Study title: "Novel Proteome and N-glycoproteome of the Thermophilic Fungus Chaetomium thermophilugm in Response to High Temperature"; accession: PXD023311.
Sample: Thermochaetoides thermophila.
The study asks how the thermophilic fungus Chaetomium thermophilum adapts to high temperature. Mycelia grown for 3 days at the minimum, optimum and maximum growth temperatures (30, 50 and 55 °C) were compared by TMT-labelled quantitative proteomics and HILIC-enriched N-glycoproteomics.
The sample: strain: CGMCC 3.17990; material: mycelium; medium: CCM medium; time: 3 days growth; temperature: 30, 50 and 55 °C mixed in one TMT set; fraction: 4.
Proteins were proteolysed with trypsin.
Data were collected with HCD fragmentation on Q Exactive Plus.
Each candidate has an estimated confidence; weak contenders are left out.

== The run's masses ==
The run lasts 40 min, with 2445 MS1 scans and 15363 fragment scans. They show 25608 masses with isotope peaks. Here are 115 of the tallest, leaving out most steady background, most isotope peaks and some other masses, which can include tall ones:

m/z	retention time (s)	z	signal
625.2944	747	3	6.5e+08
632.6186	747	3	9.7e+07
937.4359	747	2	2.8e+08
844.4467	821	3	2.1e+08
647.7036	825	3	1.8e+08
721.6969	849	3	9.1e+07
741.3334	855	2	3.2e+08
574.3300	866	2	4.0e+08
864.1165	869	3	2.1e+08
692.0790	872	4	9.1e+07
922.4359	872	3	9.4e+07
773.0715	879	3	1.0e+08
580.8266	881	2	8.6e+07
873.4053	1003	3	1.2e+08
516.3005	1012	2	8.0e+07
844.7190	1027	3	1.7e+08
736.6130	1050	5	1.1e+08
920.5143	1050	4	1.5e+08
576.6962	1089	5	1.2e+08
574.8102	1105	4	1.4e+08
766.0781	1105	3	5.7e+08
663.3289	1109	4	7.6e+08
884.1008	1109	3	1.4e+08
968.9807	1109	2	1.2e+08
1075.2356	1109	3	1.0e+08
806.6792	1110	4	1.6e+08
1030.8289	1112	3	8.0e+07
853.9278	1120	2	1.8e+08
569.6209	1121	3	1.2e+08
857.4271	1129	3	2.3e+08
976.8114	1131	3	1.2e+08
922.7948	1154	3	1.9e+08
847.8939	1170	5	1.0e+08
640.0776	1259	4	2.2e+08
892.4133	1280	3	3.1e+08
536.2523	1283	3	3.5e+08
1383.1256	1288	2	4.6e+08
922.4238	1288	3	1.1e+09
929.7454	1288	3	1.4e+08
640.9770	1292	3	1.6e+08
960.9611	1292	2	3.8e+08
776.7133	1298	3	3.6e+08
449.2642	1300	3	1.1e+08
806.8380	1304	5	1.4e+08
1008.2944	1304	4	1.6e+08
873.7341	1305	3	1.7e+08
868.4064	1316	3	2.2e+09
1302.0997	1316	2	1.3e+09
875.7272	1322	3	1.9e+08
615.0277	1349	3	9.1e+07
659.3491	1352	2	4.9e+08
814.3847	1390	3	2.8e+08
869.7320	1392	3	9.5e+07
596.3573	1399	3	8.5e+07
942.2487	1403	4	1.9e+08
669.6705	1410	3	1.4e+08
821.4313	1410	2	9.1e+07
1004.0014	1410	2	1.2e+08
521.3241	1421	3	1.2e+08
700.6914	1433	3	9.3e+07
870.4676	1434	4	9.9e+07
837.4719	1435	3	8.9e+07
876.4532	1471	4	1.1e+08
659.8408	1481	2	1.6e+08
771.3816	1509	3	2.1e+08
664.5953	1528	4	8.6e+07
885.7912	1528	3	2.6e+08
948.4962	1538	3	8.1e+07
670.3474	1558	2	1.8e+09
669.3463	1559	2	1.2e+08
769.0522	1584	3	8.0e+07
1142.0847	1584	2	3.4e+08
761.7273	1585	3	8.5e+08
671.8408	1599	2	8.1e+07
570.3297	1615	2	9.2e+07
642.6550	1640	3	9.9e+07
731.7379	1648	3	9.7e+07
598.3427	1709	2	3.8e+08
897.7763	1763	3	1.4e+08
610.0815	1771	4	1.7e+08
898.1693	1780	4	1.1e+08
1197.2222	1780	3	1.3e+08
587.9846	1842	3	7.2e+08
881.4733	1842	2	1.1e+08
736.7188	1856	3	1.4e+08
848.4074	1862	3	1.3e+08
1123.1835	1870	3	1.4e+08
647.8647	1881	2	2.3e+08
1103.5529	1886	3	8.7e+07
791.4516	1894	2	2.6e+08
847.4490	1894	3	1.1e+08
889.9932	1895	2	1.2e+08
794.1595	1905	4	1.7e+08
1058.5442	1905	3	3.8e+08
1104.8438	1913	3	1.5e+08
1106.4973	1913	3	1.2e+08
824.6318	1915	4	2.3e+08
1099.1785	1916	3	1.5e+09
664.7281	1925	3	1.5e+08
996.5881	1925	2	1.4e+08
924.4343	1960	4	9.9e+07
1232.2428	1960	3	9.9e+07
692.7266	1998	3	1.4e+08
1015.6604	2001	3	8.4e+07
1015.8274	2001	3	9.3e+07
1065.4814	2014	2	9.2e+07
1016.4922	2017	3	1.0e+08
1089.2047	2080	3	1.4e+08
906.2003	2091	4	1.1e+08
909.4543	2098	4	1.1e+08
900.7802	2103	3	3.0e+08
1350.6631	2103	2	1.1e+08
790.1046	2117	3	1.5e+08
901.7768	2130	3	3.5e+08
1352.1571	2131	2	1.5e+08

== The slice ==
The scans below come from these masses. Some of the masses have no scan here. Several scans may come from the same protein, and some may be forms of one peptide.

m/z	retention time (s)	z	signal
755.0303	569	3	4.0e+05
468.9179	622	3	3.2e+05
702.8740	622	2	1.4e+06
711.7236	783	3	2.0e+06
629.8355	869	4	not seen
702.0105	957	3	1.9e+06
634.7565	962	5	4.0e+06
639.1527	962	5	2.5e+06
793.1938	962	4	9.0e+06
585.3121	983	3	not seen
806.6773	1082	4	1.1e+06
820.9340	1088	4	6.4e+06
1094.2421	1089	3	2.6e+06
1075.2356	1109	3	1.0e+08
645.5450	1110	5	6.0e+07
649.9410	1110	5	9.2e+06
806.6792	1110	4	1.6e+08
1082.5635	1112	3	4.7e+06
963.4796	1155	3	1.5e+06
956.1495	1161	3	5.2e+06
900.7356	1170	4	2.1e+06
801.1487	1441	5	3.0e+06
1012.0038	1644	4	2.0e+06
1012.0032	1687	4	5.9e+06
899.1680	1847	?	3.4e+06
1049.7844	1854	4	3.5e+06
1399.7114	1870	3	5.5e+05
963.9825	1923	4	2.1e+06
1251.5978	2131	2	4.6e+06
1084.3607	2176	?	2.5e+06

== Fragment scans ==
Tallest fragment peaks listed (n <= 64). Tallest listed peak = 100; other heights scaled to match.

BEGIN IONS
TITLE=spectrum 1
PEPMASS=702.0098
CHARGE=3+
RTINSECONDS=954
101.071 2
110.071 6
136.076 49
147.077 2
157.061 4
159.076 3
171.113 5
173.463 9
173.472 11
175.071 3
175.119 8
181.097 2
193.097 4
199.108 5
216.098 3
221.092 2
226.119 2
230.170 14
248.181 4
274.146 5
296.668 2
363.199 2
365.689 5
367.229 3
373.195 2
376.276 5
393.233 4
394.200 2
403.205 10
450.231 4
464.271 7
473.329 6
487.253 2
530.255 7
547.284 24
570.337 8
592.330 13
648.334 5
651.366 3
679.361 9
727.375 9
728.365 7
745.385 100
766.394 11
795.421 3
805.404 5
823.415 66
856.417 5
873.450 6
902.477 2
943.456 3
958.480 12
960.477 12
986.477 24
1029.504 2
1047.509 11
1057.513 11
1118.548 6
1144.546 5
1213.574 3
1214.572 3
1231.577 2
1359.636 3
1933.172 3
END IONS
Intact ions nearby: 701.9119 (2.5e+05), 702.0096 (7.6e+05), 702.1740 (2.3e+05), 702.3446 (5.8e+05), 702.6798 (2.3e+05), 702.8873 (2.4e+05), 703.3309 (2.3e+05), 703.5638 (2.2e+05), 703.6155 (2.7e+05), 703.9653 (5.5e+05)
Leading candidate: (+229.16)-YAQSSGYASSQPTPSSTR
Reliability: 0.99
Protein: mitogen-activated protein kinase (CTHT_0022860, G0S4H6, Chaetomium thermophilum)
Matched peaks: 745.39 is y7 | 823.42 is b6 | 136.08 is Imm-Y | 547.28 is y5 | 986.48 is b7 | 230.17 is whole tag | 592.33 is b3 | 960.48 is y9 | 958.48 is a7 | 1047.51 is y10 | 1057.51 is b8 | 766.39 is b5 | 679.36 is b4 | 727.38 is y7-H2O | 175.12 is y1 | 530.26 is y5-NH3 | 728.37 is y7-NH3 | 464.27 is b2 | 873.45 is y8 | 1118.55 is y11 | 856.42 is y8-NH3 | 171.11 is PT-CO internal | 648.33 is y6 | 274.15 is y5++ | 199.11 is PT internal | 805.40 is b6-H2O | 1144.55 is b9 | 450.23 is y4 | 193.10 is GY-CO internal | 157.06 is SS-H2O internal | 393.23 is b1 | 216.10 is QS internal | 159.08 is AS internal | 175.07 is SS internal | 1214.57 is b10-H2O isotope | 943.46 is y9-NH3 | 1359.64 is b11 | 651.37 is a4 | 1213.57 is b10-H2O | 795.42 is a6 | 1231.58 is b10 | 181.10 is PT-H2O internal | 226.12 is QP internal | 221.09 is GY internal | 1029.50 is y10-H2O | 147.08 is SS-CO internal | 363.20 is y3 | 101.07 is Imm-Q | 373.20 is y7++

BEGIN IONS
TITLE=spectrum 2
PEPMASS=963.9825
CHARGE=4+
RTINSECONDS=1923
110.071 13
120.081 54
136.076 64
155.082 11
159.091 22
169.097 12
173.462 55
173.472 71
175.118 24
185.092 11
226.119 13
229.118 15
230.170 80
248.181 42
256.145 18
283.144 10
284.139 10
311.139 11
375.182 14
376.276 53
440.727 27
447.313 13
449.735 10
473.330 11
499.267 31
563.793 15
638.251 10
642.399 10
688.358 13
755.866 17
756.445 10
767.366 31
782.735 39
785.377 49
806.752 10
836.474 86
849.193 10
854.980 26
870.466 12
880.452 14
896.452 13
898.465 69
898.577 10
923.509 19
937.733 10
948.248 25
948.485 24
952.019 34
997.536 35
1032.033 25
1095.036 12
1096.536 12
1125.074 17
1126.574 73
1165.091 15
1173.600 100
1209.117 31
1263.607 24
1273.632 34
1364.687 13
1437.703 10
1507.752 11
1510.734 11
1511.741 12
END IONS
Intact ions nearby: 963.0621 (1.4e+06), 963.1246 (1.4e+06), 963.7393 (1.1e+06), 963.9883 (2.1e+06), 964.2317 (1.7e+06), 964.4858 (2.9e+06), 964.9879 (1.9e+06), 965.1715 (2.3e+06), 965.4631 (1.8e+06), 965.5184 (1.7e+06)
Leading candidate: (+229.16)-SN(+0.98)YTSIVEFYAPWC(+57.02)GHC(+57.02)QNLK(+229.16)PAYEK(+229.16) as its M+2 isotope
Reliability: 0.85
Protein: protein disulfide-isomerase (CTHT_0055600, G0SC20, Chaetomium thermophilum)
Matched peaks: 1173.60 is y15++ | 836.47 is y5 | 230.17 is whole tag | 136.08 is Imm-Y | 120.08 is Imm-F | 376.28 is y1 | 782.74 is y15+++ | 952.02 is y12++ | 1209.12 is y16++ | 854.98 is y10++ | 1032.03 is y13++ | 159.09 is Imm-W | 923.51 is y11++ | 1125.07 is y14++ | 1165.09 is y15-NH3++ | 110.07 is Imm-H | 896.45 is b6 | 688.36 is y13+++ | 638.25 is PWC(+57.02)GH internal

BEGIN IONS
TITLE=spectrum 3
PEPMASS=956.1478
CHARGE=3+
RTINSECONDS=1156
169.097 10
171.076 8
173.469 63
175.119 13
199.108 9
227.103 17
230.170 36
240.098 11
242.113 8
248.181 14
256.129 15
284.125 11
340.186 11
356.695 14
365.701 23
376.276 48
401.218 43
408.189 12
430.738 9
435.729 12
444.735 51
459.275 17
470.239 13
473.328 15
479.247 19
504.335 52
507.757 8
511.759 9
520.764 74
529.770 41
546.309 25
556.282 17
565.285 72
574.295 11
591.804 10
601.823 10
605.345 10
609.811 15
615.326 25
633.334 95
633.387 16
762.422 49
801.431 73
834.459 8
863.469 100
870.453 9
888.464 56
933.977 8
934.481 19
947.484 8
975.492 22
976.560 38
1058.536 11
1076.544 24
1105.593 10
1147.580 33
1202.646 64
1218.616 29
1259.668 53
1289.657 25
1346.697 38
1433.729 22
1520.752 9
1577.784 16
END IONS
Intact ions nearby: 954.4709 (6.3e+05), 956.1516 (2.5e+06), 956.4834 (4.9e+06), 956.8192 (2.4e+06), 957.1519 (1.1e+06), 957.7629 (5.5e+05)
Leading candidate: (+229.16)-ASASSPASSTAAAGSSSGPELTEEQK(+229.16)
Reliability: 0.99
Protein: Small glutamine-rich tetratricopeptide repeat-containing protein 2-like protein (CTHT_0031300, G0S4K2, Chaetomium thermophilum)
Matched peaks: 863.47 is y5 | 633.33 is b5 | 801.43 is b7 | 1202.65 is y8 | 888.46 is b8 | 1259.67 is y9 | 504.34 is y2 | 762.42 is y4 | 376.28 is y1 | 976.56 is y6 | 230.17 is whole tag | 1147.58 is b11 | 1218.62 is b12 | 615.33 is b5-H2O | 546.31 is b4 | 1289.66 is b13 | 1076.54 is b10 | 975.49 is b9 | 1433.73 is precursor++ | 459.28 is b3 | 227.10 is PE internal | 1577.78 is y13 | 256.13 is SPA internal | 284.13 is GPE internal | 1058.54 is b10-H2O | 340.19 is PEL internal | 605.35 is a5 | 601.82 is y8++ | 169.10 is PA internal | 1105.59 is y7 | 199.11 is PE-CO internal | 870.45 is b8-H2O | 1520.75 is b16 | 242.11 is SGP internal

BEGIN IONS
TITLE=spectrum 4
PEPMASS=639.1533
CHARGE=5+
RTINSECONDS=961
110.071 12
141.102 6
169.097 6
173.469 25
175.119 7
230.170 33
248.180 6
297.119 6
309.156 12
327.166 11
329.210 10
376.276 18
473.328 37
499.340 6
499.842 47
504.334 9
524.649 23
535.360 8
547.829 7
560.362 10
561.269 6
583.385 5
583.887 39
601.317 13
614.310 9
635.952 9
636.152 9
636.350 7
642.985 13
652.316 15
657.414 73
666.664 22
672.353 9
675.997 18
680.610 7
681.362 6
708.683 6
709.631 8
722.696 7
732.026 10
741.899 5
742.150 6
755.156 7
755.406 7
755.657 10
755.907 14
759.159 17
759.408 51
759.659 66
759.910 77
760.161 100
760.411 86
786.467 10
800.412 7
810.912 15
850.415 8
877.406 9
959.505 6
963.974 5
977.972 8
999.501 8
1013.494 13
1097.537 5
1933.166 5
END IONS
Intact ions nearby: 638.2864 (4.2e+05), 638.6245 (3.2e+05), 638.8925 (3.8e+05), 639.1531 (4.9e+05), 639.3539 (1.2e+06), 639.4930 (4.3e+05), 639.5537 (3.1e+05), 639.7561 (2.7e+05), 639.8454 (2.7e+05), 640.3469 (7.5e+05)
Leading candidate: no confident match

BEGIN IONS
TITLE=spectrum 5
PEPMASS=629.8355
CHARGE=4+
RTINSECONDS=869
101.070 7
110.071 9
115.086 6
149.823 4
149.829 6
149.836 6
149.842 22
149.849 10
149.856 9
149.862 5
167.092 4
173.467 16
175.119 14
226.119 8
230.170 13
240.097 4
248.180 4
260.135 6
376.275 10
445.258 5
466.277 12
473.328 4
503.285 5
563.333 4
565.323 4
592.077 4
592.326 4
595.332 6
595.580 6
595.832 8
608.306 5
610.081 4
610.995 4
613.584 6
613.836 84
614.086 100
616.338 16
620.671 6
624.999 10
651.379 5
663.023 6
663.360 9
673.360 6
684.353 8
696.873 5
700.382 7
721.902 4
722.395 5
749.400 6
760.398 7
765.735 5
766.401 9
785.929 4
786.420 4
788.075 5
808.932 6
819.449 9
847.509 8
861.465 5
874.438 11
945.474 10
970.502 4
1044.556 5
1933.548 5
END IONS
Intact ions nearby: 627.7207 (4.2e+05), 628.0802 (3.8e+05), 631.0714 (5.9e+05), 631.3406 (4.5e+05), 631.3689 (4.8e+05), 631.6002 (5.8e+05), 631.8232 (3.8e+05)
Leading candidate: (+229.16)-QRPGMM(+15.99)QLERPQPQQPPPR
Reliability: 0.45
Not ruled out: (+229.16)-QRPGM(+15.99)MQLERPQPQQPPPR, 0.45
Protein: Uncharacterized protein (CTHT_0000870, G0RYX0, Chaetomium thermophilum)
Matched peaks, taking the likeliest candidate: 614.09 is precursor-CH4SO++++ isotope | 613.84 is precursor-CH4SO++++ | 175.12 is y1 | 230.17 is whole tag | 466.28 is y4 | 819.45 is y7 | 684.35 is b15+++ | 101.07 is Imm-Q | 722.40 is y6 | 1044.56 is y9 | 651.38 is b4-NH3 | 785.93 is y13++ | 721.90 is y12++ | 592.33 is y10-NH3++

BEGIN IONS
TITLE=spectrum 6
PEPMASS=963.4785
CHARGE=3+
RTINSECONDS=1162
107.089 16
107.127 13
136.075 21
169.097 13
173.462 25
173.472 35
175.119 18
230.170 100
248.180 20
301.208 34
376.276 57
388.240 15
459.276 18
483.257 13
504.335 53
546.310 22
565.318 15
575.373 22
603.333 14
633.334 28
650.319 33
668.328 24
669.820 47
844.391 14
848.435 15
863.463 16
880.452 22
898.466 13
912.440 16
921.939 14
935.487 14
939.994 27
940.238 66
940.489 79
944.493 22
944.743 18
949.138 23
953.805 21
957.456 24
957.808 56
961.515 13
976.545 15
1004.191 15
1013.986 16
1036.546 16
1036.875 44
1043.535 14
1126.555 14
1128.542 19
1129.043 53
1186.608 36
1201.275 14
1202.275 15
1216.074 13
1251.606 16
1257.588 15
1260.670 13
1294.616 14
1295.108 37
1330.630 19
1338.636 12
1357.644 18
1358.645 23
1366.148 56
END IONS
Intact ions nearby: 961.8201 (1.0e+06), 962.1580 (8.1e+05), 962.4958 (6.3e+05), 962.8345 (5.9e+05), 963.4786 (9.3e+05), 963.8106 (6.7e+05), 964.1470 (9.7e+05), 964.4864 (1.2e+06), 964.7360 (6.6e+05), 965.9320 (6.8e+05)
Leading candidate: (+229.16)-ASASSPASSTAAAGSSSGPELTEEQK(+229.16) with a sodium ion in place of a proton (+21.982 Da) (unlocalised)
Reliability: 0.40
Protein: Small glutamine-rich tetratricopeptide repeat-containing protein 2-like protein (CTHT_0031300, G0S4K2, Chaetomium thermophilum), if the peptide is right
Matched peaks: 230.17 is whole tag | 376.28 is y1 | 957.81 is precursor-NH3+++ | 504.34 is y2 | 1295.11 is y25++ isotope | 301.21 is b1 | 633.33 is b5 | 957.46 is y17++ | 546.31 is b4 | 1128.54 is y21++ | 459.28 is b3 | 863.46 is y5 | 976.55 is y6 | 388.24 is b2 | 1294.62 is y25++

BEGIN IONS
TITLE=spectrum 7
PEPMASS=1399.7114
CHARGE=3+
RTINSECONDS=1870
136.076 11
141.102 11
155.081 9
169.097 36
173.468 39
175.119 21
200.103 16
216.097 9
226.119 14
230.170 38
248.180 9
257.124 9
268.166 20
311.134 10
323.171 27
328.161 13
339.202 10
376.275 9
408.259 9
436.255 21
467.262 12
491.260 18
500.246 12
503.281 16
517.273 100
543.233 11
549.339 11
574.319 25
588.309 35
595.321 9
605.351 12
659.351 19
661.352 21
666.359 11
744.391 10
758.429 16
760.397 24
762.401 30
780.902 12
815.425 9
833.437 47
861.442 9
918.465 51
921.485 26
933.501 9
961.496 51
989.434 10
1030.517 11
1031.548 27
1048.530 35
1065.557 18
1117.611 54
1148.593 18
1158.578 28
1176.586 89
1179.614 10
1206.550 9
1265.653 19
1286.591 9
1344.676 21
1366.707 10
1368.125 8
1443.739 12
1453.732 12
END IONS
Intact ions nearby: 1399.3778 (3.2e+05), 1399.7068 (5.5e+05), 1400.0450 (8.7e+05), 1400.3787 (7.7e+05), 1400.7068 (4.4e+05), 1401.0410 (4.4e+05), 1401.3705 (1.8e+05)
Leading candidate: (+229.16)-SWASTAQSQPAVAQQAPAGPSVTEYSTSFLGTTAAPSSAR as its M+1 isotope
Reliability: 0.90
Protein: Uncharacterized protein (CTHT_0039320, G0S3Y5, Chaetomium thermophilum)
Matched peaks: 517.27 is y5 | 1176.59 is b9 | 918.47 is y10 | 961.50 is b7 | 833.44 is b6 | 230.17 is whole tag | 169.10 is PA internal | 1048.53 is b8 | 588.31 is y6 | 762.40 is b5 | 1158.58 is b9-H2O | 323.17 is PAGP internal | 1031.55 is y11 | 574.32 is b3 | 760.40 is y8 | 175.12 is y1 | 661.35 is b4 | 1344.68 is b11 | 268.17 is PAV internal | 659.35 is y7 | 1265.65 is y13 | 1148.59 is a9 | 503.28 is b2 | 200.10 is AQ internal | 226.12 is QP internal | 328.16 is AQQ internal | 500.25 is y5-NH3 | 1443.74 is b12 | 1453.73 is y15 | 467.26 is PAVAQ internal | 136.08 is Imm-Y | 141.10 is PA-CO internal | 1030.52 is b8-H2O | 1366.71 is y14 | 744.39 is b5-H2O | 339.20 is PAVA internal | 216.10 is QS internal | 815.43 is b6-H2O | 861.44 is y9 | 155.08 is GP internal | 257.12 is QQ internal | 933.50 is a7 | 595.32 is PAVAQQ internal

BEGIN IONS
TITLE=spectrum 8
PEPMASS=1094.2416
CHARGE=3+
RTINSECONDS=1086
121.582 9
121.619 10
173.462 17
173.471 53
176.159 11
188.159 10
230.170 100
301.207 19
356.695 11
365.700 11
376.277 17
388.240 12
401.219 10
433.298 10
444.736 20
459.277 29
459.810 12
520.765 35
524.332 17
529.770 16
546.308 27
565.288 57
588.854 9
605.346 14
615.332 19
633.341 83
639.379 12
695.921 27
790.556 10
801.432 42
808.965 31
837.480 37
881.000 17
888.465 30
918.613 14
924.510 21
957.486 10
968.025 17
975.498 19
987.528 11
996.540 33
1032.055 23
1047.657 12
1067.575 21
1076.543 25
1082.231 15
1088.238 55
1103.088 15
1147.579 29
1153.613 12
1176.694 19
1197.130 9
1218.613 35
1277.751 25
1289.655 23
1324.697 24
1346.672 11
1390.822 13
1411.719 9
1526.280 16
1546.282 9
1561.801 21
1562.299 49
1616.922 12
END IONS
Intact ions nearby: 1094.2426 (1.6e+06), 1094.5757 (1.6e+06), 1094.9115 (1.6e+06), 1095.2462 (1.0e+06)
Leading candidate: unknown

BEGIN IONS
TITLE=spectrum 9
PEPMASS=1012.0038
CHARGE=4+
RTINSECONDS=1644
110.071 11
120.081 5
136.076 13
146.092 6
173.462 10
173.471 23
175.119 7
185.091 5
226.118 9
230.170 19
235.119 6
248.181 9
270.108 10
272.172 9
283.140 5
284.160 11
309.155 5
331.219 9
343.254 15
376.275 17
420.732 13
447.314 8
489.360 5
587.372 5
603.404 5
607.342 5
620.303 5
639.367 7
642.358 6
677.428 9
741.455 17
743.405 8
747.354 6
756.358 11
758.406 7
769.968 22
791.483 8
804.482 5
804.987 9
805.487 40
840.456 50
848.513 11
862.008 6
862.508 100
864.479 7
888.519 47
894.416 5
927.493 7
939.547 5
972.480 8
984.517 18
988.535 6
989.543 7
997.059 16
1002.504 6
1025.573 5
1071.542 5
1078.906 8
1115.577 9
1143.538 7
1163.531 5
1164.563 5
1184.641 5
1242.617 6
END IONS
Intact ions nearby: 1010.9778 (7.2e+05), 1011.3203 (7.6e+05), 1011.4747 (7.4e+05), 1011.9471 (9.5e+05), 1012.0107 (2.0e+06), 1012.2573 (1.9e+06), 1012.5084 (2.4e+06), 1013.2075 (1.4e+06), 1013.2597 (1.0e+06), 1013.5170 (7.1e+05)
Leading candidate: (+229.16)-TPPNPQPANN(+0.98)N(+0.98)DHLVQSDDPEHPANLIPALC(+57.02)AK(+229.16)
Reliability: 0.20
Not ruled out: (+229.16)-TPPNPQPAN(+0.98)N(+0.98)NDHLVQSDDPEHPANLIPALC(+57.02)AK(+229.16), 0.15; (+229.16)-TPPNPQPAN(+0.98)NN(+0.98)DHLVQSDDPEHPANLIPALC(+57.02)AK(+229.16), 0.15; (+229.16)-TPPNPQPANNN(+0.98)DHLVQSDDPEHPAN(+0.98)LIPALC(+57.02)AK(+229.16), 0.05
Protein: Methylthioribulose-1-phosphate dehydratase (MDE1, G0SDZ8, Chaetomium thermophilum), if the peptide is right
Matched peaks, taking the likeliest candidate: 888.52 is y6 | 230.17 is whole tag | 376.28 is y1 | 110.07 is Imm-H | 331.22 is b1 | 447.31 is y2 | 639.37 is b4 | 864.48 is b6 | 1143.54 is b19++ | 607.34 is y3

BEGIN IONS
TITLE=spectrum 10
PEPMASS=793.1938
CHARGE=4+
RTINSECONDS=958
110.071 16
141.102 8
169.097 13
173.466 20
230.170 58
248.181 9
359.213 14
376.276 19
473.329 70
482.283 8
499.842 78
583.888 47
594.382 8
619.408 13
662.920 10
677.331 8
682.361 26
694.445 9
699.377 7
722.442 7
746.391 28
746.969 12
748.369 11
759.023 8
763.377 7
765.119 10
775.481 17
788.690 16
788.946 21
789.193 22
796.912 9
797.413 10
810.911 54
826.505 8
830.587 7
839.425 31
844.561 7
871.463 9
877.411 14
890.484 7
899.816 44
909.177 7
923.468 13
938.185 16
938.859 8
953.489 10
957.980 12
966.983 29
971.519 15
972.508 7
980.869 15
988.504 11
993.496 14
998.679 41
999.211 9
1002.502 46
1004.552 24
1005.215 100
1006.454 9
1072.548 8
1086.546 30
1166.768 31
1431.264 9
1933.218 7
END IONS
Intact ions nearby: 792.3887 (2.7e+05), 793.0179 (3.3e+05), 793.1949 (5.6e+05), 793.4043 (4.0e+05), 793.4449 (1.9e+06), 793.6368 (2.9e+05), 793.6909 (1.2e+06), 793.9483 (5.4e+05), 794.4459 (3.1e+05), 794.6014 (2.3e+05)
Leading candidate: (+229.16)-ESSGSAEEK(+229.16)QEGPASAPAPAK(+229.16)PK(+229.16)
Reliability: 0.99
Protein: Actin cytoskeleton-regulatory complex protein SLA1 (CTHT_0003190, G0RZJ6, Chaetomium thermophilum)
Matched peaks: 499.84 is y5++ | 473.33 is y2 | 230.17 is whole tag | 810.91 is b11++ | 583.89 is y7++ | 1002.50 is b16++ | 899.82 is b21+++ | 998.68 is y5 | 839.43 is b12++ | 1166.77 is y7 | 1086.55 is b18++ | 966.98 is b15++ | 746.39 is b10++ | 682.36 is b9++ | 789.19 is precursor-H2O++++ 2nd isotope | 788.95 is precursor-H2O++++ isotope | 376.28 is y1 | 775.48 is y12++ | 788.69 is precursor-H2O++++ | 359.21 is b1 | 877.41 is b7 | 993.50 is b16-H2O++ | 169.10 is PA internal | 619.41 is y8++ | 923.47 is b14++ | 746.97 is y11++ | 957.98 is b15-H2O++ | 748.37 is b6 | 662.92 is y9++ | 765.12 is y16+++ | 1006.45 is b8 | 694.45 is PAPAK(+229.16) internal | 677.33 is b5 | 141.10 is PA-CO internal | 830.59 is y3

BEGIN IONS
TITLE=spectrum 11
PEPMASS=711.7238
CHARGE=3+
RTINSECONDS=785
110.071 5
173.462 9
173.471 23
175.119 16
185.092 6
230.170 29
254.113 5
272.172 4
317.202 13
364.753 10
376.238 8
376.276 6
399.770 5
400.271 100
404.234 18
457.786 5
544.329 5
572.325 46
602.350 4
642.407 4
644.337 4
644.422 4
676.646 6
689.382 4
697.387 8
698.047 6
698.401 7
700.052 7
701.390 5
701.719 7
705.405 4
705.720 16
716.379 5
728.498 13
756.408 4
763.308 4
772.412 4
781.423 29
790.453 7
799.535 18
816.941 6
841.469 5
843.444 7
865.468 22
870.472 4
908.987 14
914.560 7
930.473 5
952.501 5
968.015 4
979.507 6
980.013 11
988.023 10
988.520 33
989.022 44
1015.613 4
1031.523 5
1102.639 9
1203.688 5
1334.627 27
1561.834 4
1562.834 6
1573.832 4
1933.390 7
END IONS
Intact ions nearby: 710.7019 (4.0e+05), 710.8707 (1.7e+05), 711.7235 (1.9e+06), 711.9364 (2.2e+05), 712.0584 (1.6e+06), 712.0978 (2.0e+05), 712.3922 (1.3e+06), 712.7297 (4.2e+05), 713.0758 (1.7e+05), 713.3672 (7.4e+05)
Leading candidate: (+229.16)-SSPAPSSSTSTDAPVK(+229.16)R
Reliability: 0.99
Protein: Uncharacterized protein (CTHT_0013260, G0S1E0, Chaetomium thermophilum)
Matched peaks: 400.27 is y5++ | 572.33 is b4 | 230.17 is whole tag | 781.42 is y13++ | 1334.63 is b12 | 865.47 is y15++ | 799.54 is y5 | 404.23 is b2 | 705.72 is precursor-H2O+++ | 175.12 is y1 | 908.99 is y16++ | 728.50 is y4 | 317.20 is b1 | 364.75 is y4++ | 1102.64 is y8 | 376.24 is a2 | 914.56 is y6 | 843.44 is b7 | 816.94 is y14++ | 1562.83 is y13 isotope | 185.09 is SP internal | 544.33 is a4 | 1203.69 is y9 | 1031.52 is b9 | 457.79 is y6++ | 930.47 is b8 | 772.41 is y13-H2O++ | 756.41 is b6 | 689.38 is y11++ | 1015.61 is y7 | 1561.83 is y13 | 602.35 is y9++

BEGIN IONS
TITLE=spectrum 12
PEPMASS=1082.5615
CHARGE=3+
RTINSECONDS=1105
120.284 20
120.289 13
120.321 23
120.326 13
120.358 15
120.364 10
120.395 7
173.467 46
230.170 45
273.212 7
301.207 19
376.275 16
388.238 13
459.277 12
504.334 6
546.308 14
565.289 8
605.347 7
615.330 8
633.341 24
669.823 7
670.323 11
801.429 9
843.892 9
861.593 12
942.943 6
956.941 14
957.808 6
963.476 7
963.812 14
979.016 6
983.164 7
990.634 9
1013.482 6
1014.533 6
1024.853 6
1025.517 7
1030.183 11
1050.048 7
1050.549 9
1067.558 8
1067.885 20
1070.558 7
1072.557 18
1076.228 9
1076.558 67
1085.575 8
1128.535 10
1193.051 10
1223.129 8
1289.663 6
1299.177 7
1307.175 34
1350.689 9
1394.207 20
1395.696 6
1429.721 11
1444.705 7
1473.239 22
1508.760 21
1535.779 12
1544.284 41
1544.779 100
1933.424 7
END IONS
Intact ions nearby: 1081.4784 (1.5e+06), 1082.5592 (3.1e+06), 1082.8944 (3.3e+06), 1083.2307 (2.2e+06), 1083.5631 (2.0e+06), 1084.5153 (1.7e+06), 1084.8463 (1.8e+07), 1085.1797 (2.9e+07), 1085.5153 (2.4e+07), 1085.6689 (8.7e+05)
Against scan 3, the neutral mass is about 379.24 Da heavier. Shared peaks include scan 3's b3, b4, b5, b7, b13 and y1.
Leading candidate: (+229.16)-ASASSPASSTAAAGSSSGPELTEEQK(+229.16)K(+229.16) and a sodium ion in place of a proton (+21.982 Da), position not fixed by the fragments
Reliability: 0.90
Protein: Small glutamine-rich tetratricopeptide repeat-containing protein 2-like protein (CTHT_0031300, G0S4K2, Chaetomium thermophilum)
Matched peaks: 230.17 is whole tag | 1307.18 is y22++ | 633.34 is b5 | 1473.24 is y26++ | 1394.21 is y24++ | 301.21 is b1 | 376.28 is y1 | 546.31 is b4 | 388.24 is b2 | 459.28 is b3 | 861.59 is y3 | 1429.72 is y25++ | 1350.69 is y23++ | 801.43 is b7 | 1050.55 is y16++ isotope | 990.63 is y4 | 1085.58 is y17++ | 1223.13 is y20++ | 615.33 is b5-H2O | 273.21 is a1 | 605.35 is a5 | 1050.05 is y16++ | 1014.53 is y15++ | 1289.66 is b13 | 979.02 is y14++

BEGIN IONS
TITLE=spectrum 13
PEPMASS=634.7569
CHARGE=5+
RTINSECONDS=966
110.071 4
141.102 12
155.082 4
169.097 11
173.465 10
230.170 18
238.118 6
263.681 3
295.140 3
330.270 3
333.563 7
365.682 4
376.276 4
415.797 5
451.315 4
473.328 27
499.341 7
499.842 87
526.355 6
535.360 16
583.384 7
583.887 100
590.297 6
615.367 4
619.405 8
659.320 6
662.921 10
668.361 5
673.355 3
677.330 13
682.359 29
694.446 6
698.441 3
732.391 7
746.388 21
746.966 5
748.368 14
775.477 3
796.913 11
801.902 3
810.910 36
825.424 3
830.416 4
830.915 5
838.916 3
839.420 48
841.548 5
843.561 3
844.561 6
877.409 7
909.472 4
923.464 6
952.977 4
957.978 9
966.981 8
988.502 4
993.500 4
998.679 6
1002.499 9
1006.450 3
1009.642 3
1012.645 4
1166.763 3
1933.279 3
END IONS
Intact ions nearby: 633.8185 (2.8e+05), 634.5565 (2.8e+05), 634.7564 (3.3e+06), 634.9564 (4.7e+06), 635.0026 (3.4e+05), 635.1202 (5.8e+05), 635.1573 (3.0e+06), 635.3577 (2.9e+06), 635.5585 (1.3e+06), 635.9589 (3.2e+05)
Same neutral mass as scan 10, in a different charge state and at about the same time. The peaks in common include scan 10's y5, y5++, y7, y7++, y8++, y9++, y11++ and y12++.
Leading candidate: (+229.16)-ESSGSAEEK(+229.16)QEGPASAPAPAK(+229.16)PK(+229.16)
Reliability: 0.99
Protein: Actin cytoskeleton-regulatory complex protein SLA1 (CTHT_0003190, G0RZJ6, Chaetomium thermophilum)
Matched peaks: 583.89 is y7++ | 499.84 is y5++ | 839.42 is b12++ | 810.91 is b11++ | 682.36 is b9++ | 473.33 is y2 | 746.39 is b10++ | 230.17 is whole tag | 535.36 is y6++ | 748.37 is b6 | 677.33 is b5 | 141.10 is PA-CO internal | 169.10 is PA internal | 662.92 is y9++ | 1002.50 is b16++ | 957.98 is b15-H2O++ | 619.41 is y8++ | 966.98 is b15++ | 333.56 is y5+++ | 877.41 is b7 | 659.32 is b5-H2O | 590.30 is b4 | 923.46 is b14++ | 526.36 is PAK(+229.16) internal | 694.45 is PAPAK(+229.16) internal | 998.68 is y5 | 830.92 is b12-NH3++ | 746.97 is y11++ | 415.80 is y3++ | 451.32 is y4++ | 376.28 is y1 | 830.42 is b12-H2O++ | 155.08 is GP internal | 615.37 is EK(+229.16)Q internal | 993.50 is b16-H2O++ | 1006.45 is b8 | 801.90 is b11-H2O++ | 1166.76 is y7 | 698.44 is y10++ | 775.48 is y12++ | 673.36 is b9-H2O++

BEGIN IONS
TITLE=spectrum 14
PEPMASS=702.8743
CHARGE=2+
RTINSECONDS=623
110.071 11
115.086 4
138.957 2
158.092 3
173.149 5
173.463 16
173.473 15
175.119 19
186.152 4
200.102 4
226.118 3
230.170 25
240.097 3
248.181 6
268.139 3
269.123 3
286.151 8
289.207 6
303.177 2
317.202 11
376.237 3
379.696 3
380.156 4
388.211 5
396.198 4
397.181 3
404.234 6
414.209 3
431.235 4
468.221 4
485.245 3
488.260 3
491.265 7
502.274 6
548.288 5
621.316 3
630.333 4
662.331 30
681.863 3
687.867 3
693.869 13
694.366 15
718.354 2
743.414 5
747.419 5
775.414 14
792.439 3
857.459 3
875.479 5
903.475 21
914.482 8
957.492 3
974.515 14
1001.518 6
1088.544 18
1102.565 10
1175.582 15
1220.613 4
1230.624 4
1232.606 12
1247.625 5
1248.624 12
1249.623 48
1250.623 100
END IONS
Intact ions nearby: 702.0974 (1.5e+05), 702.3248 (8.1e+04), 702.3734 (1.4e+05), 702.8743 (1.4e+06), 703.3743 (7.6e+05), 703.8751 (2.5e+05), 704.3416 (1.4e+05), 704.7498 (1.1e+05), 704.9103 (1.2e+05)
Leading candidate: (+229.16)-SSSGNLQAQQR
Reliability: 0.99
Protein: Actin cytoskeleton-regulatory complex protein SLA1 (CTHT_0003190, G0RZJ6, Chaetomium thermophilum)
Matched peaks: 662.33 is b5 | 230.17 is whole tag | 903.48 is b7 | 175.12 is y1 | 1088.54 is y10 | 694.37 is precursor-NH3++ | 974.52 is b8 | 775.41 is b6 | 693.87 is precursor-H2O++ | 317.20 is b1 | 1102.57 is b9 | 914.48 is y8 | 286.15 is y2-NH3 | 491.27 is b3 | 1001.52 is y9 | 289.21 is a1 | 404.23 is b2 | 502.27 is y4 | 875.48 is a7 | 747.42 is a6 | 743.41 is y6 | 548.29 is b4 | 630.33 is y5 | 1230.62 is b10 | 200.10 is QA internal | 431.24 is y3 | 158.09 is y1-NH3 | 376.24 is a2 | 857.46 is y7 | 414.21 is y3-NH3 | 957.49 is b8-NH3 | 485.25 is y4-NH3 | 303.18 is y2

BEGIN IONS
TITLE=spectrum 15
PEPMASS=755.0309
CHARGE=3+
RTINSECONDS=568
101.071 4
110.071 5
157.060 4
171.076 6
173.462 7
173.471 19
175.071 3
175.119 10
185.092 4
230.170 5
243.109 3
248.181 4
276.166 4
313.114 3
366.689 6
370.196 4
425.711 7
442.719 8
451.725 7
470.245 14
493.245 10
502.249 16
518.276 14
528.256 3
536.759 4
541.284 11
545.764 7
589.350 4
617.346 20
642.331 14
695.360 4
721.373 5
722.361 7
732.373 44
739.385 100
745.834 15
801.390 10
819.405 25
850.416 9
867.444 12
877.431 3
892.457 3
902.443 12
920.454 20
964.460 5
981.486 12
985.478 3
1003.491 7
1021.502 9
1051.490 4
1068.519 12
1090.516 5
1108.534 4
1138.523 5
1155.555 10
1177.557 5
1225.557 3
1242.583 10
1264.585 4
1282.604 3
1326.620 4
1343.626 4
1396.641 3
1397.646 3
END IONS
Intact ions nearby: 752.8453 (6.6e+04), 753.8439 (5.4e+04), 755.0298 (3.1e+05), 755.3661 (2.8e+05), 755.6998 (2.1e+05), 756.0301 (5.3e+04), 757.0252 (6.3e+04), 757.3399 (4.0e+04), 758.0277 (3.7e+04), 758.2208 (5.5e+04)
Leading candidate: (+229.16)-NSSVDSTTSSSNQPTAGHTR
Reliability: 0.99
Protein: Uncharacterized protein (CTHT_0009220, G0S094, Chaetomium thermophilum)
Matched peaks: 739.39 is y7 | 732.37 is b5 | 819.41 is b6 | 920.45 is b7 | 617.35 is b4 | 518.28 is b3 | 470.25 is y4 | 642.33 is y6 | 1068.52 is y10 | 902.44 is b7-H2O | 867.44 is y8 | 981.49 is y9 | 541.28 is y5 | 1242.58 is y12 | 175.12 is y1 | 1155.56 is y11 | 801.39 is b6-H2O | 1021.50 is b8 | 850.42 is y8-NH3 | 722.36 is y7-NH3 | 1003.49 is b8-H2O | 425.71 is y8-NH3++ | 964.46 is y9-NH3 | 230.17 is whole tag | 110.07 is Imm-H | 1090.52 is b9-H2O | 721.37 is y7-H2O | 1138.52 is y11-NH3 | 1177.56 is b10-H2O | 370.20 is y7++ | 1108.53 is b9 | 589.35 is a4 | 101.07 is Imm-Q | 276.17 is y2 | 1051.49 is y10-NH3 | 157.06 is SS-H2O internal | 1343.63 is y13 | 1264.59 is b11-H2O | 1397.65 is b12 isotope | 1396.64 is b12 | 1282.60 is b11 | 243.11 is NQ internal | 1225.56 is y12-NH3 | 892.46 is a7 | 175.07 is SS internal

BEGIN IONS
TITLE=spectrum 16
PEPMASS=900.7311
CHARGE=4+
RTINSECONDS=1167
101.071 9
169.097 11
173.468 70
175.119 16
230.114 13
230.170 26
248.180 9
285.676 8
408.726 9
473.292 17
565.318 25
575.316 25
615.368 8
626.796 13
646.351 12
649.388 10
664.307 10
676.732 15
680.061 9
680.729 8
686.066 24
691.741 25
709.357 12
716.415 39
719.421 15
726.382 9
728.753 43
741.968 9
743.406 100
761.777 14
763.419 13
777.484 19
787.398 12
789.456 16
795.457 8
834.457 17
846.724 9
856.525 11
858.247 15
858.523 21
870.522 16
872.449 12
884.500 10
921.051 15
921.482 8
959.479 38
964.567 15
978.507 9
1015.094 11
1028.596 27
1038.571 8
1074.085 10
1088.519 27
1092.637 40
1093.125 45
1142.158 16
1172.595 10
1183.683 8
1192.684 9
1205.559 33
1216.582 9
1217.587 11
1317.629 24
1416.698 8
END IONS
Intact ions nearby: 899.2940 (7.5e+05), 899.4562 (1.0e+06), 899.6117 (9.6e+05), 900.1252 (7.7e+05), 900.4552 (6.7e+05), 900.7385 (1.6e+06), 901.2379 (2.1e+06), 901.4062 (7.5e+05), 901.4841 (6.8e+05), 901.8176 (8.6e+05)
Leading candidate: (+229.16)-SEK(+229.16)PK(+229.16)PQAWTSQQVTQESEPAPTTTR
Reliability: 0.99
Protein: Uncharacterized protein (CTHT_0039320, G0S3Y5, Chaetomium thermophilum)
Matched peaks: 743.41 is y7 | 728.75 is b13+++ | 959.48 is y9 | 1028.60 is b12++ | 1088.52 is y10 | 230.17 is whole tag | 575.32 is y5 | 1317.63 is y12 | 686.07 is b12+++ | 777.48 is b8++ | 1142.16 is b14++ | 175.12 is y1 | 870.52 is b9++ | 964.57 is b11++ | 921.05 is b10++ | 761.78 is b14+++ | 230.11 is TQ internal | 646.35 is y6 | 872.45 is y8 | 169.10 is PA internal | 1217.59 is y11 isotope | 101.07 is Imm-Q | 741.97 is b7++ | 726.38 is y7-NH3 | 1192.68 is b15++ | 1216.58 is y11 | 1416.70 is y13 | 1183.68 is b15-H2O++ | 795.46 is b15+++

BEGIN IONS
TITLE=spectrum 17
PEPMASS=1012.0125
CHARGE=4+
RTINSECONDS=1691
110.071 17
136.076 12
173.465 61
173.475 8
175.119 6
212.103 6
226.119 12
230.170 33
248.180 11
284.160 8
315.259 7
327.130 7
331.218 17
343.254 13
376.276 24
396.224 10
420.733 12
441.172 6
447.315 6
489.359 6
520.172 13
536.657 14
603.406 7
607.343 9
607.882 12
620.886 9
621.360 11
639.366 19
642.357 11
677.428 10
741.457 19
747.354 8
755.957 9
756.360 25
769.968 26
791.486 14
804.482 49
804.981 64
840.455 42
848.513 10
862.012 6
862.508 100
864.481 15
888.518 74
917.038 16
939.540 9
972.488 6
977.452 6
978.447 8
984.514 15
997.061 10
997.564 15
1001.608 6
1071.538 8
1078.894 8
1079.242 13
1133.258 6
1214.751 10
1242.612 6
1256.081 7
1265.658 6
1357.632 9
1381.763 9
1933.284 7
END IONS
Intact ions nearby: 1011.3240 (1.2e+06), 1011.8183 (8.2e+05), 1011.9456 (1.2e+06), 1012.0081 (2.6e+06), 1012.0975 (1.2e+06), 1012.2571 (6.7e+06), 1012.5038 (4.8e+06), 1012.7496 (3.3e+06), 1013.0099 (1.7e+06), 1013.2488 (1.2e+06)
Leading candidate: (+229.16)-TPPNPQPAN(+0.98)NNDHLVQSDDPEHPANLIPALC(+57.02)AK(+229.16) as its M+1 isotope
Reliability: 0.40
Not ruled out: (+229.16)-TPPNPQPANNN(+0.98)DHLVQSDDPEHPAN(+0.98)LIPALC(+57.02)AK(+229.16), 0.10; (+229.16)-TPPNPQPANN(+0.98)NDHLVQSDDPEHPAN(+0.98)LIPALC(+57.02)AK(+229.16), 0.10; (+229.16)-TPPNPQPANNNDHLVQSDDPEHPAN(+0.98)LIPALC(+57.02)AK(+229.16) as its M+1 isotope, 0.05
Protein: Methylthioribulose-1-phosphate dehydratase (MDE1, G0SDZ8, Chaetomium thermophilum), if the peptide is right
Matched peaks, taking the likeliest candidate: 888.52 is y6 | 230.17 is whole tag | 376.28 is y1 | 639.37 is b4 | 110.07 is Imm-H | 331.22 is b1 | 864.48 is b6 | 621.36 is b4-H2O | 396.22 is PANL internal | 607.34 is y3 | 1256.08 is b21++ | 977.45 is b25+++ | 447.32 is y2 | 1001.61 is y7

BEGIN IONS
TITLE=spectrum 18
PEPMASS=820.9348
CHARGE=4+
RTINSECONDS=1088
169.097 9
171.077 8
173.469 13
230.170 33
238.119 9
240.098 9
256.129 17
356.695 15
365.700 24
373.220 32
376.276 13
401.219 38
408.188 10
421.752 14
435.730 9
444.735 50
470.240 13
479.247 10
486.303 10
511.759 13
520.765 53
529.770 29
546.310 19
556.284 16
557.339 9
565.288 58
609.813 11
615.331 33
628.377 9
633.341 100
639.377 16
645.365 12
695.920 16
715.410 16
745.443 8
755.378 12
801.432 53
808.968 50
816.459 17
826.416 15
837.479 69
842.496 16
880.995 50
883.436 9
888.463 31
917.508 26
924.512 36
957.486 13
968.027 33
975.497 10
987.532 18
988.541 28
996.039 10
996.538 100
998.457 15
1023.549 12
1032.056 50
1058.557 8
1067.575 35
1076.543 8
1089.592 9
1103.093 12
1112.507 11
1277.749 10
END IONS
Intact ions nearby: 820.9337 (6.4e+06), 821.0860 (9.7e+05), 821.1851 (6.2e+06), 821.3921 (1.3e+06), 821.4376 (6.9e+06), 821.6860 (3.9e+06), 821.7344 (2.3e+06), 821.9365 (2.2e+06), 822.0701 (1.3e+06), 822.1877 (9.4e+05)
Leading candidate: (+229.16)-ASASSPASSTAAAGSSSGPELTE(+57.02)EQK(+229.16)K(+229.16)
Reliability: 0.35
Not ruled out: (+229.16)-ASASSPASSTAAAGSSSGPELTEE(+57.02)QK(+229.16)K(+229.16), 0.35
Protein: Small glutamine-rich tetratricopeptide repeat-containing protein 2-like protein (CTHT_0031300, G0S4K2, Chaetomium thermophilum), if the peptide is right
Matched peaks, taking the likeliest candidate: 633.34 is b5 | 996.54 is y14++ | 837.48 is y10++ | 801.43 is b7 | 808.97 is y9++ | 1032.06 is y15++ | 881.00 is y11++ | 924.51 is y12++ | 1067.58 is y16++ | 968.03 is y13++ | 230.17 is whole tag | 615.33 is b5-H2O | 888.46 is b8 | 546.31 is b4 | 987.53 is y14-H2O++ | 256.13 is SPA internal | 695.92 is y7++ | 639.38 is y6++ | 957.49 is b9-H2O | 376.28 is y1 | 1103.09 is y17++ | 1023.55 is y15-NH3++ | 975.50 is b9 | 1277.75 is y6 | 238.12 is SPA-H2O internal | 169.10 is PA internal | 1076.54 is b10

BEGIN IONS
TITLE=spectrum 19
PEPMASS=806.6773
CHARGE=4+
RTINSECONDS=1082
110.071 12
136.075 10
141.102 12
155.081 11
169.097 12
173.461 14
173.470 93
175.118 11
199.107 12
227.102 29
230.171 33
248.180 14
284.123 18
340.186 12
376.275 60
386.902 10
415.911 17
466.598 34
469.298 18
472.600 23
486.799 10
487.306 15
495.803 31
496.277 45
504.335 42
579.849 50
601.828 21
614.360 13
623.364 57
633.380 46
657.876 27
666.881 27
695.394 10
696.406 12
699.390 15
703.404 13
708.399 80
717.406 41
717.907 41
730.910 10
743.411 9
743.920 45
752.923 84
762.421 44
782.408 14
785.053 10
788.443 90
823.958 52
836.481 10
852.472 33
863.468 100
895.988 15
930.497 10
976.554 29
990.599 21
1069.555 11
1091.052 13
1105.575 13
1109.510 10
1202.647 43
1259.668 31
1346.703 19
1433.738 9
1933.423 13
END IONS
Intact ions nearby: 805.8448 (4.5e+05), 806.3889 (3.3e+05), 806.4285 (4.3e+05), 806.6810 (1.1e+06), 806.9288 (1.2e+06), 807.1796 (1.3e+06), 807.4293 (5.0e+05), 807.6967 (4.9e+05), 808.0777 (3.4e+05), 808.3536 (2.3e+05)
Relative to scan 3, this peptide measures about 357.26 Da heavier. The peaks in common include scan 3's y1, y2, y4, y5, y6, y8, y8++ and y9. Moved by the same mass: scan 3's b5 to 990.60 (b6 here).
Leading candidate: (+229.16)-K(+229.16)ASASSPASSTAAAGSSSGPELTEEQK(+229.16)
Reliability: 0.99
Protein: Small glutamine-rich tetratricopeptide repeat-containing protein 2-like protein (CTHT_0031300, G0S4K2, Chaetomium thermophilum)
Matched peaks: 863.47 is y5 | 788.44 is b13++ | 752.92 is b12++ | 708.40 is b11-H2O++ | 376.28 is y1 | 623.36 is b9++ | 823.96 is b14++ | 579.85 is b8++ | 633.38 is y3 | 743.92 is b12-H2O++ | 762.42 is y4 | 1202.65 is y8 | 504.34 is y2 | 717.91 is b11++ isotope | 717.41 is b11++ | 852.47 is b15++ | 230.17 is whole tag | 1259.67 is y9 | 495.80 is b6++ | 976.55 is y6 | 227.10 is PE internal | 657.88 is b10-H2O++ | 666.88 is b10++ | 601.83 is y8++ | 990.60 is b6 | 1346.70 is y10 | 284.12 is GPE internal | 895.99 is b16++ | 487.31 is y2-NH3 | 614.36 is b9-H2O++ | 199.11 is PE-CO internal | 141.10 is PA-CO internal | 169.10 is PA internal | 340.19 is PEL internal | 155.08 is GP internal | 930.50 is b17-H2O++ | 486.80 is b6-H2O++ | 1433.74 is y11

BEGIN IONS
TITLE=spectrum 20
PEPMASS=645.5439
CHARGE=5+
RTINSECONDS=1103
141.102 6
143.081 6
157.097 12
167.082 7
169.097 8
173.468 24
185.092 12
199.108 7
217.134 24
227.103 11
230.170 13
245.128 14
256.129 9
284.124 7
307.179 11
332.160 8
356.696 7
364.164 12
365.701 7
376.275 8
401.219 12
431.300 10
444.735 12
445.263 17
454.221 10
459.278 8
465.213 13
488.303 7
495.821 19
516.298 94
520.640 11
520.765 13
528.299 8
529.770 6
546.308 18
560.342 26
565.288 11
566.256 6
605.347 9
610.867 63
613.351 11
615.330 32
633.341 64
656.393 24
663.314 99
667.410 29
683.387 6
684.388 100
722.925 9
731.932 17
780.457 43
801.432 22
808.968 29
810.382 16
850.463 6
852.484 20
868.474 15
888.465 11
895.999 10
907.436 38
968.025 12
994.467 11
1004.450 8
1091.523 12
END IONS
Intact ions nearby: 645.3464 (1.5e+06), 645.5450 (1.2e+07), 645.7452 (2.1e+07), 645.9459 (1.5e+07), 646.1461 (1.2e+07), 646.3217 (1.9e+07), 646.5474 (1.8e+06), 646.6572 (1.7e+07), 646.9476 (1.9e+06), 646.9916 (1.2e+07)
Relative to scan 12, the neutral mass is about 21.98 Da lighter. Shared peaks include that scan's b3, b4, b5, b7 and y1. Shifted by that mass, divided by the ion's charge: that scan's y14++ to 968.03.
Leading candidate: (+229.16)-ASASSPASSTAAAGSSSGPELTEEQK(+229.16)K(+229.16)
Reliability: 0.99
Protein: Small glutamine-rich tetratricopeptide repeat-containing protein 2-like protein (CTHT_0031300, G0S4K2, Chaetomium thermophilum)
Matched peaks: 633.34 is b5 | 610.87 is y6++ | 780.46 is y9++ | 615.33 is b5-H2O | 808.97 is y10++ | 667.41 is y7++ | 560.34 is y5++ | 801.43 is b7 | 852.48 is y11++ | 495.82 is y4++ | 546.31 is b4 | 731.93 is y8++ | 230.17 is whole tag | 968.03 is y14++ | 888.47 is b8 | 520.64 is y9+++ | 431.30 is y3++ | 896.00 is y12++ | 256.13 is SPA internal | 722.93 is y8-H2O++ | 605.35 is a5 | 376.28 is y1 | 459.28 is b3 | 528.30 is b4-H2O | 284.12 is GPE internal

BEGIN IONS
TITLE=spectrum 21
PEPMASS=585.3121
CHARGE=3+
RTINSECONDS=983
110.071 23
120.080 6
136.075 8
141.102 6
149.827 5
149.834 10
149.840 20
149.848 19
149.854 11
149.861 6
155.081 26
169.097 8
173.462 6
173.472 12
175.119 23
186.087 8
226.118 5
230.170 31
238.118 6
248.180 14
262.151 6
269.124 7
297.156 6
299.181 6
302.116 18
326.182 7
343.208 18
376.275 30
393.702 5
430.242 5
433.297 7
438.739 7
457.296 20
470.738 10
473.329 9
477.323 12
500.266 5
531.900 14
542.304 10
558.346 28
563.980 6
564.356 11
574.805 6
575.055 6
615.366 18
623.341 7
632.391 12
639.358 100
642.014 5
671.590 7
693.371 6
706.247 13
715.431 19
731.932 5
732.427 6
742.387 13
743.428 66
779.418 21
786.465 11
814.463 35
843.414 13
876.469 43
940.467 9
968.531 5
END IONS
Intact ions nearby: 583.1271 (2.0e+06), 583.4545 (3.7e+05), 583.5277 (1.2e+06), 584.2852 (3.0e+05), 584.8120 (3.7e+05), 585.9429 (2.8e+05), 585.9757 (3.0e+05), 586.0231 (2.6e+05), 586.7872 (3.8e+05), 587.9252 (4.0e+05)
Leading candidate: (+229.16)-NLTGQAPGM(+15.99)PAQPAR
Reliability: 0.99
Protein: Uncharacterized protein (CTHT_0039320, G0S3Y5, Chaetomium thermophilum)
Matched peaks: 639.36 is y6 | 743.43 is b5 | 876.47 is y9-CH4SO | 814.46 is b6 | 230.17 is whole tag | 558.35 is b3 | 175.12 is y1 | 779.42 is y8-CH4SO | 457.30 is b2 | 715.43 is a5 | 615.37 is b4 | 302.12 is PGM(+15.99) internal | 343.21 is y3 | 843.41 is y8 | 786.47 is a6 | 470.74 is y9++ | 542.30 is y5 | 940.47 is y9 | 326.18 is y3-NH3 | 438.74 is y9-CH4SO++ | 563.98 is precursor-CH4SO+++ | 297.16 is QAP internal | 968.53 is b8 | 393.70 is y7++ | 226.12 is APG internal

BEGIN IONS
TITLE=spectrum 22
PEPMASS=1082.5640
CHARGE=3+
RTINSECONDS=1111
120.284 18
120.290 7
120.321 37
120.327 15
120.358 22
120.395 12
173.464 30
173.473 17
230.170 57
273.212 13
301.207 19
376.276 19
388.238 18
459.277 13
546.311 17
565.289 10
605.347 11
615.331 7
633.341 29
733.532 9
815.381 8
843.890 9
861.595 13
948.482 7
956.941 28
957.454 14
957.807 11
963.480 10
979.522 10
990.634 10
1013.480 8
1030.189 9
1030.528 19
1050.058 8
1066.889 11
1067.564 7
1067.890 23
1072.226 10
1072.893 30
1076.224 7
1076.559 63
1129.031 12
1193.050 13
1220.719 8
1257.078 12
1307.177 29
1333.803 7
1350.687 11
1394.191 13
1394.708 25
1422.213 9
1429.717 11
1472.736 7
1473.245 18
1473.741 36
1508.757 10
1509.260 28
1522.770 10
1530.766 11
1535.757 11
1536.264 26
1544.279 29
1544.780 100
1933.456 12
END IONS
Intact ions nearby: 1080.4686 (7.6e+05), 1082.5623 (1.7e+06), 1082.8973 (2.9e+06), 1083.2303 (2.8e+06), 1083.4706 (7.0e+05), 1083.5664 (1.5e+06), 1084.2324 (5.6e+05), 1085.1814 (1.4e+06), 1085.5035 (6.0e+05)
The same precursor as scan 12 and at about the same time. Recurring here: that scan's y3, y4, y16++, y22++, y23++, y24++, y25++ and y26++.
Leading candidate: (+229.16)-ASASSPASSTAAAGSSSGPELTEEQK(+229.16)K(+229.16), carrying a sodium ion in place of a proton (+21.982 Da) at an undetermined site
Reliability: 0.90
Protein: Small glutamine-rich tetratricopeptide repeat-containing protein 2-like protein (CTHT_0031300, G0S4K2, Chaetomium thermophilum)
Matched peaks: 1076.56 is b10 | 230.17 is whole tag | 1473.74 is y26++ isotope | 633.34 is b5 | 1307.18 is y22++ | 376.28 is y1 | 301.21 is b1 | 388.24 is b2 | 1473.25 is y26++ | 546.31 is b4 | 1394.19 is y24++ | 273.21 is a1 | 459.28 is b3 | 861.60 is y3 | 1429.72 is y25++ | 605.35 is a5 | 1350.69 is y23++ | 990.63 is y4 | 733.53 is y2 | 1050.06 is y16++ | 1220.72 is y6 | 1333.80 is y7 | 615.33 is b5-H2O

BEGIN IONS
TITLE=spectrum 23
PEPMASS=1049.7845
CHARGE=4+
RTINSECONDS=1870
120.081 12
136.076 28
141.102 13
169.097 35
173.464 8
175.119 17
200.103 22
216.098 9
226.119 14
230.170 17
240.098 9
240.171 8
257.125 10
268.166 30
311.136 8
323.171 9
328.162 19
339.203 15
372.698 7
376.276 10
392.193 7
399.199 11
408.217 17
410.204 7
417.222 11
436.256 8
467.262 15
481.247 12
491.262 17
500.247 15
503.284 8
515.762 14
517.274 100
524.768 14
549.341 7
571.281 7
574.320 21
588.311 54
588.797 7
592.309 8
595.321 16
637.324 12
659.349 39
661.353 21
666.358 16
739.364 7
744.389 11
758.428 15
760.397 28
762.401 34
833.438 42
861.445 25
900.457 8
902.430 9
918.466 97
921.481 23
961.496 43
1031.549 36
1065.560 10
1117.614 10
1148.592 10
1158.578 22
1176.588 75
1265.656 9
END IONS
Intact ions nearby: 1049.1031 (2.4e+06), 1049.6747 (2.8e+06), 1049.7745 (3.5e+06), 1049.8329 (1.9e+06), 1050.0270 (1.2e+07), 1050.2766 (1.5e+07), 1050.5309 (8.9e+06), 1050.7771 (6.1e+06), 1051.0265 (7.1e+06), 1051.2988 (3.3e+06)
Leading candidate: (+229.16)-SWASTAQSQPAVAQQAPAGPSVTEYSTSFLGTTAAPSSAR
Reliability: 0.90
Protein: Uncharacterized protein (CTHT_0039320, G0S3Y5, Chaetomium thermophilum)
Matched peaks: 517.27 is y5 | 918.47 is y10 | 1176.59 is b9 | 588.31 is y6 | 961.50 is b7 | 833.44 is b6 | 659.35 is y7 | 1031.55 is y11 | 169.10 is PA internal | 762.40 is b5 | 268.17 is PAV internal | 136.08 is Imm-Y | 760.40 is y8 | 861.45 is y9 | 200.10 is AQ internal | 1158.58 is b9-H2O | 661.35 is b4 | 574.32 is b3 | 328.16 is AQQ internal | 230.17 is whole tag | 175.12 is y1 | 595.32 is PAVAQQ internal | 500.25 is y5-NH3 | 339.20 is PAVA internal | 467.26 is PAVAQ internal | 226.12 is QP internal | 141.10 is PA-CO internal | 120.08 is Imm-F | 399.20 is AQQA internal | 744.39 is b5-H2O | 1148.59 is a9 | 257.13 is QQ internal | 323.17 is PAGP internal | 216.10 is QS internal | 1265.66 is y13 | 900.46 is y10-H2O | 503.28 is b2 | 571.28 is y6-NH3 | 410.20 is PAGPS internal

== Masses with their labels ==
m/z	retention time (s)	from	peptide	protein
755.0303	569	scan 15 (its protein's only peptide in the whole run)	(+229.16)-NSSVDSTTSSSNQPTAGHTR	Uncharacterized protein (G0S094) (rests on one peptide)
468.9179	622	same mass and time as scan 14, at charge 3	(+229.16)-SSSGNLQAQQR	Actin cytoskeleton-regulatory complex protein SLA1 (G0RZJ6)
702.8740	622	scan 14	(+229.16)-SSSGNLQAQQR	Actin cytoskeleton-regulatory complex protein SLA1 (G0RZJ6)
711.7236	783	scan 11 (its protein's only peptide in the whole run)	(+229.16)-SSPAPSSSTSTDAPVK(+229.16)R	Uncharacterized protein (G0S1E0) (rests on one peptide)
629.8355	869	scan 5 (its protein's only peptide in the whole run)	(+229.16)-QRPGMM(+15.99)QLERPQPQQPPPR (site uncertain)	Uncharacterized protein (G0RYX0) (rests on one peptide)
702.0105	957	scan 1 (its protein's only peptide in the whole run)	(+229.16)-YAQSSGYASSQPTPSSTR	mitogen-activated protein kinase (G0S4H6) (rests on one peptide)
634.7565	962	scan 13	(+229.16)-ESSGSAEEK(+229.16)QEGPASAPAPAK(+229.16)PK(+229.16)	Actin cytoskeleton-regulatory complex protein SLA1 (G0RZJ6)
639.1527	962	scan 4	no label	-
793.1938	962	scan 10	(+229.16)-ESSGSAEEK(+229.16)QEGPASAPAPAK(+229.16)PK(+229.16)	Actin cytoskeleton-regulatory complex protein SLA1 (G0RZJ6)
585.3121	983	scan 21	(+229.16)-NLTGQAPGM(+15.99)PAQPAR	Uncharacterized protein (G0S3Y5)
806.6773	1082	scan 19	(+229.16)-K(+229.16)ASASSPASSTAAAGSSSGPELTEEQK(+229.16)	Small glutamine-rich tetratricopeptide repeat-containing protein 2-like protein (G0S4K2)
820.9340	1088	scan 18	(+229.16)-ASASSPASSTAAAGSSSGPELTE(+57.02)EQK(+229.16)K(+229.16) (only a guess)	Small glutamine-rich tetratricopeptide repeat-containing protein 2-like protein (G0S4K2), if the peptide is right
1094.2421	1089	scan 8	no label	-
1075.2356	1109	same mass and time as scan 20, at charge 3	(+229.16)-ASASSPASSTAAAGSSSGPELTEEQK(+229.16)K(+229.16)	Small glutamine-rich tetratricopeptide repeat-containing protein 2-like protein (G0S4K2)
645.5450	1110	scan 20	(+229.16)-ASASSPASSTAAAGSSSGPELTEEQK(+229.16)K(+229.16)	Small glutamine-rich tetratricopeptide repeat-containing protein 2-like protein (G0S4K2)
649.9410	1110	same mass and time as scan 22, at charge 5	(+229.16)-ASASSPASSTAAAGSSSGPELTEEQK(+229.16)K(+229.16) + a sodium ion in place of a proton (+21.982 Da) (site open)	Small glutamine-rich tetratricopeptide repeat-containing protein 2-like protein (G0S4K2)
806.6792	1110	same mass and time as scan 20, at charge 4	(+229.16)-ASASSPASSTAAAGSSSGPELTEEQK(+229.16)K(+229.16)	Small glutamine-rich tetratricopeptide repeat-containing protein 2-like protein (G0S4K2)
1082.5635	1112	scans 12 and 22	(+229.16)-ASASSPASSTAAAGSSSGPELTEEQK(+229.16)K(+229.16), carrying a sodium ion in place of a proton (+21.982 Da) at an undetermined site	Small glutamine-rich tetratricopeptide repeat-containing protein 2-like protein (G0S4K2)
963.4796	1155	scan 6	(+229.16)-ASASSPASSTAAAGSSSGPELTEEQK(+229.16) and a sodium ion in place of a proton (+21.982 Da), position not fixed by the fragments (only a guess)	Small glutamine-rich tetratricopeptide repeat-containing protein 2-like protein (G0S4K2), if the peptide is right
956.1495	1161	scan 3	(+229.16)-ASASSPASSTAAAGSSSGPELTEEQK(+229.16)	Small glutamine-rich tetratricopeptide repeat-containing protein 2-like protein (G0S4K2)
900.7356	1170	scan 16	(+229.16)-SEK(+229.16)PK(+229.16)PQAWTSQQVTQESEPAPTTTR	Uncharacterized protein (G0S3Y5)
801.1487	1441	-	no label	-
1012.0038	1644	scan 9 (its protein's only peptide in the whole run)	(+229.16)-TPPNPQPANN(+0.98)N(+0.98)DHLVQSDDPEHPANLIPALC(+57.02)AK(+229.16) (only a guess)	MDE1, if the peptide is right (rests on one peptide)
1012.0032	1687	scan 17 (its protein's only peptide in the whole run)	(+229.16)-TPPNPQPAN(+0.98)NNDHLVQSDDPEHPANLIPALC(+57.02)AK(+229.16) as its M+1 isotope (only a guess)	MDE1, if the peptide is right (rests on one peptide)
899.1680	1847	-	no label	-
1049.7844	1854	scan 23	(+229.16)-SWASTAQSQPAVAQQAPAGPSVTEYSTSFLGTTAAPSSAR	Uncharacterized protein (G0S3Y5)
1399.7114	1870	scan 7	(+229.16)-SWASTAQSQPAVAQQAPAGPSVTEYSTSFLGTTAAPSSAR as its M+1 isotope	Uncharacterized protein (G0S3Y5)
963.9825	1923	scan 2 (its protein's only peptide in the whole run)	(+229.16)-SN(+0.98)YTSIVEFYAPWC(+57.02)GHC(+57.02)QNLK(+229.16)PAYEK(+229.16) as its M+2 isotope	protein disulfide-isomerase (G0SC20) (rests on one peptide)
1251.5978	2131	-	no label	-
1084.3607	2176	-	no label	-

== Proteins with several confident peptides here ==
- Scans 3, 12, 19, 20 and 22: 3 peptides of Small glutamine-rich tetratricopeptide repeat-containing protein 2-like protein (CTHT_0031300, G0S4K2, Chaetomium thermophilum). These scans cover residues 82-109 of its 356 residues. Scans 6 and 18 may belong here too.
- Scans 7, 16, 21 and 23: 3 peptides of Uncharacterized protein (CTHT_0039320, G0S3Y5, Chaetomium thermophilum). These scans cover residues 822-836, 930-969 and 1044-1069 of its 1262 residues.
- Scans 10, 13 and 14: 2 peptides of Actin cytoskeleton-regulatory complex protein SLA1 (CTHT_0003190, G0RZJ6, Chaetomium thermophilum). These scans cover residues 556-566 and 807-829 of its 1265 residues.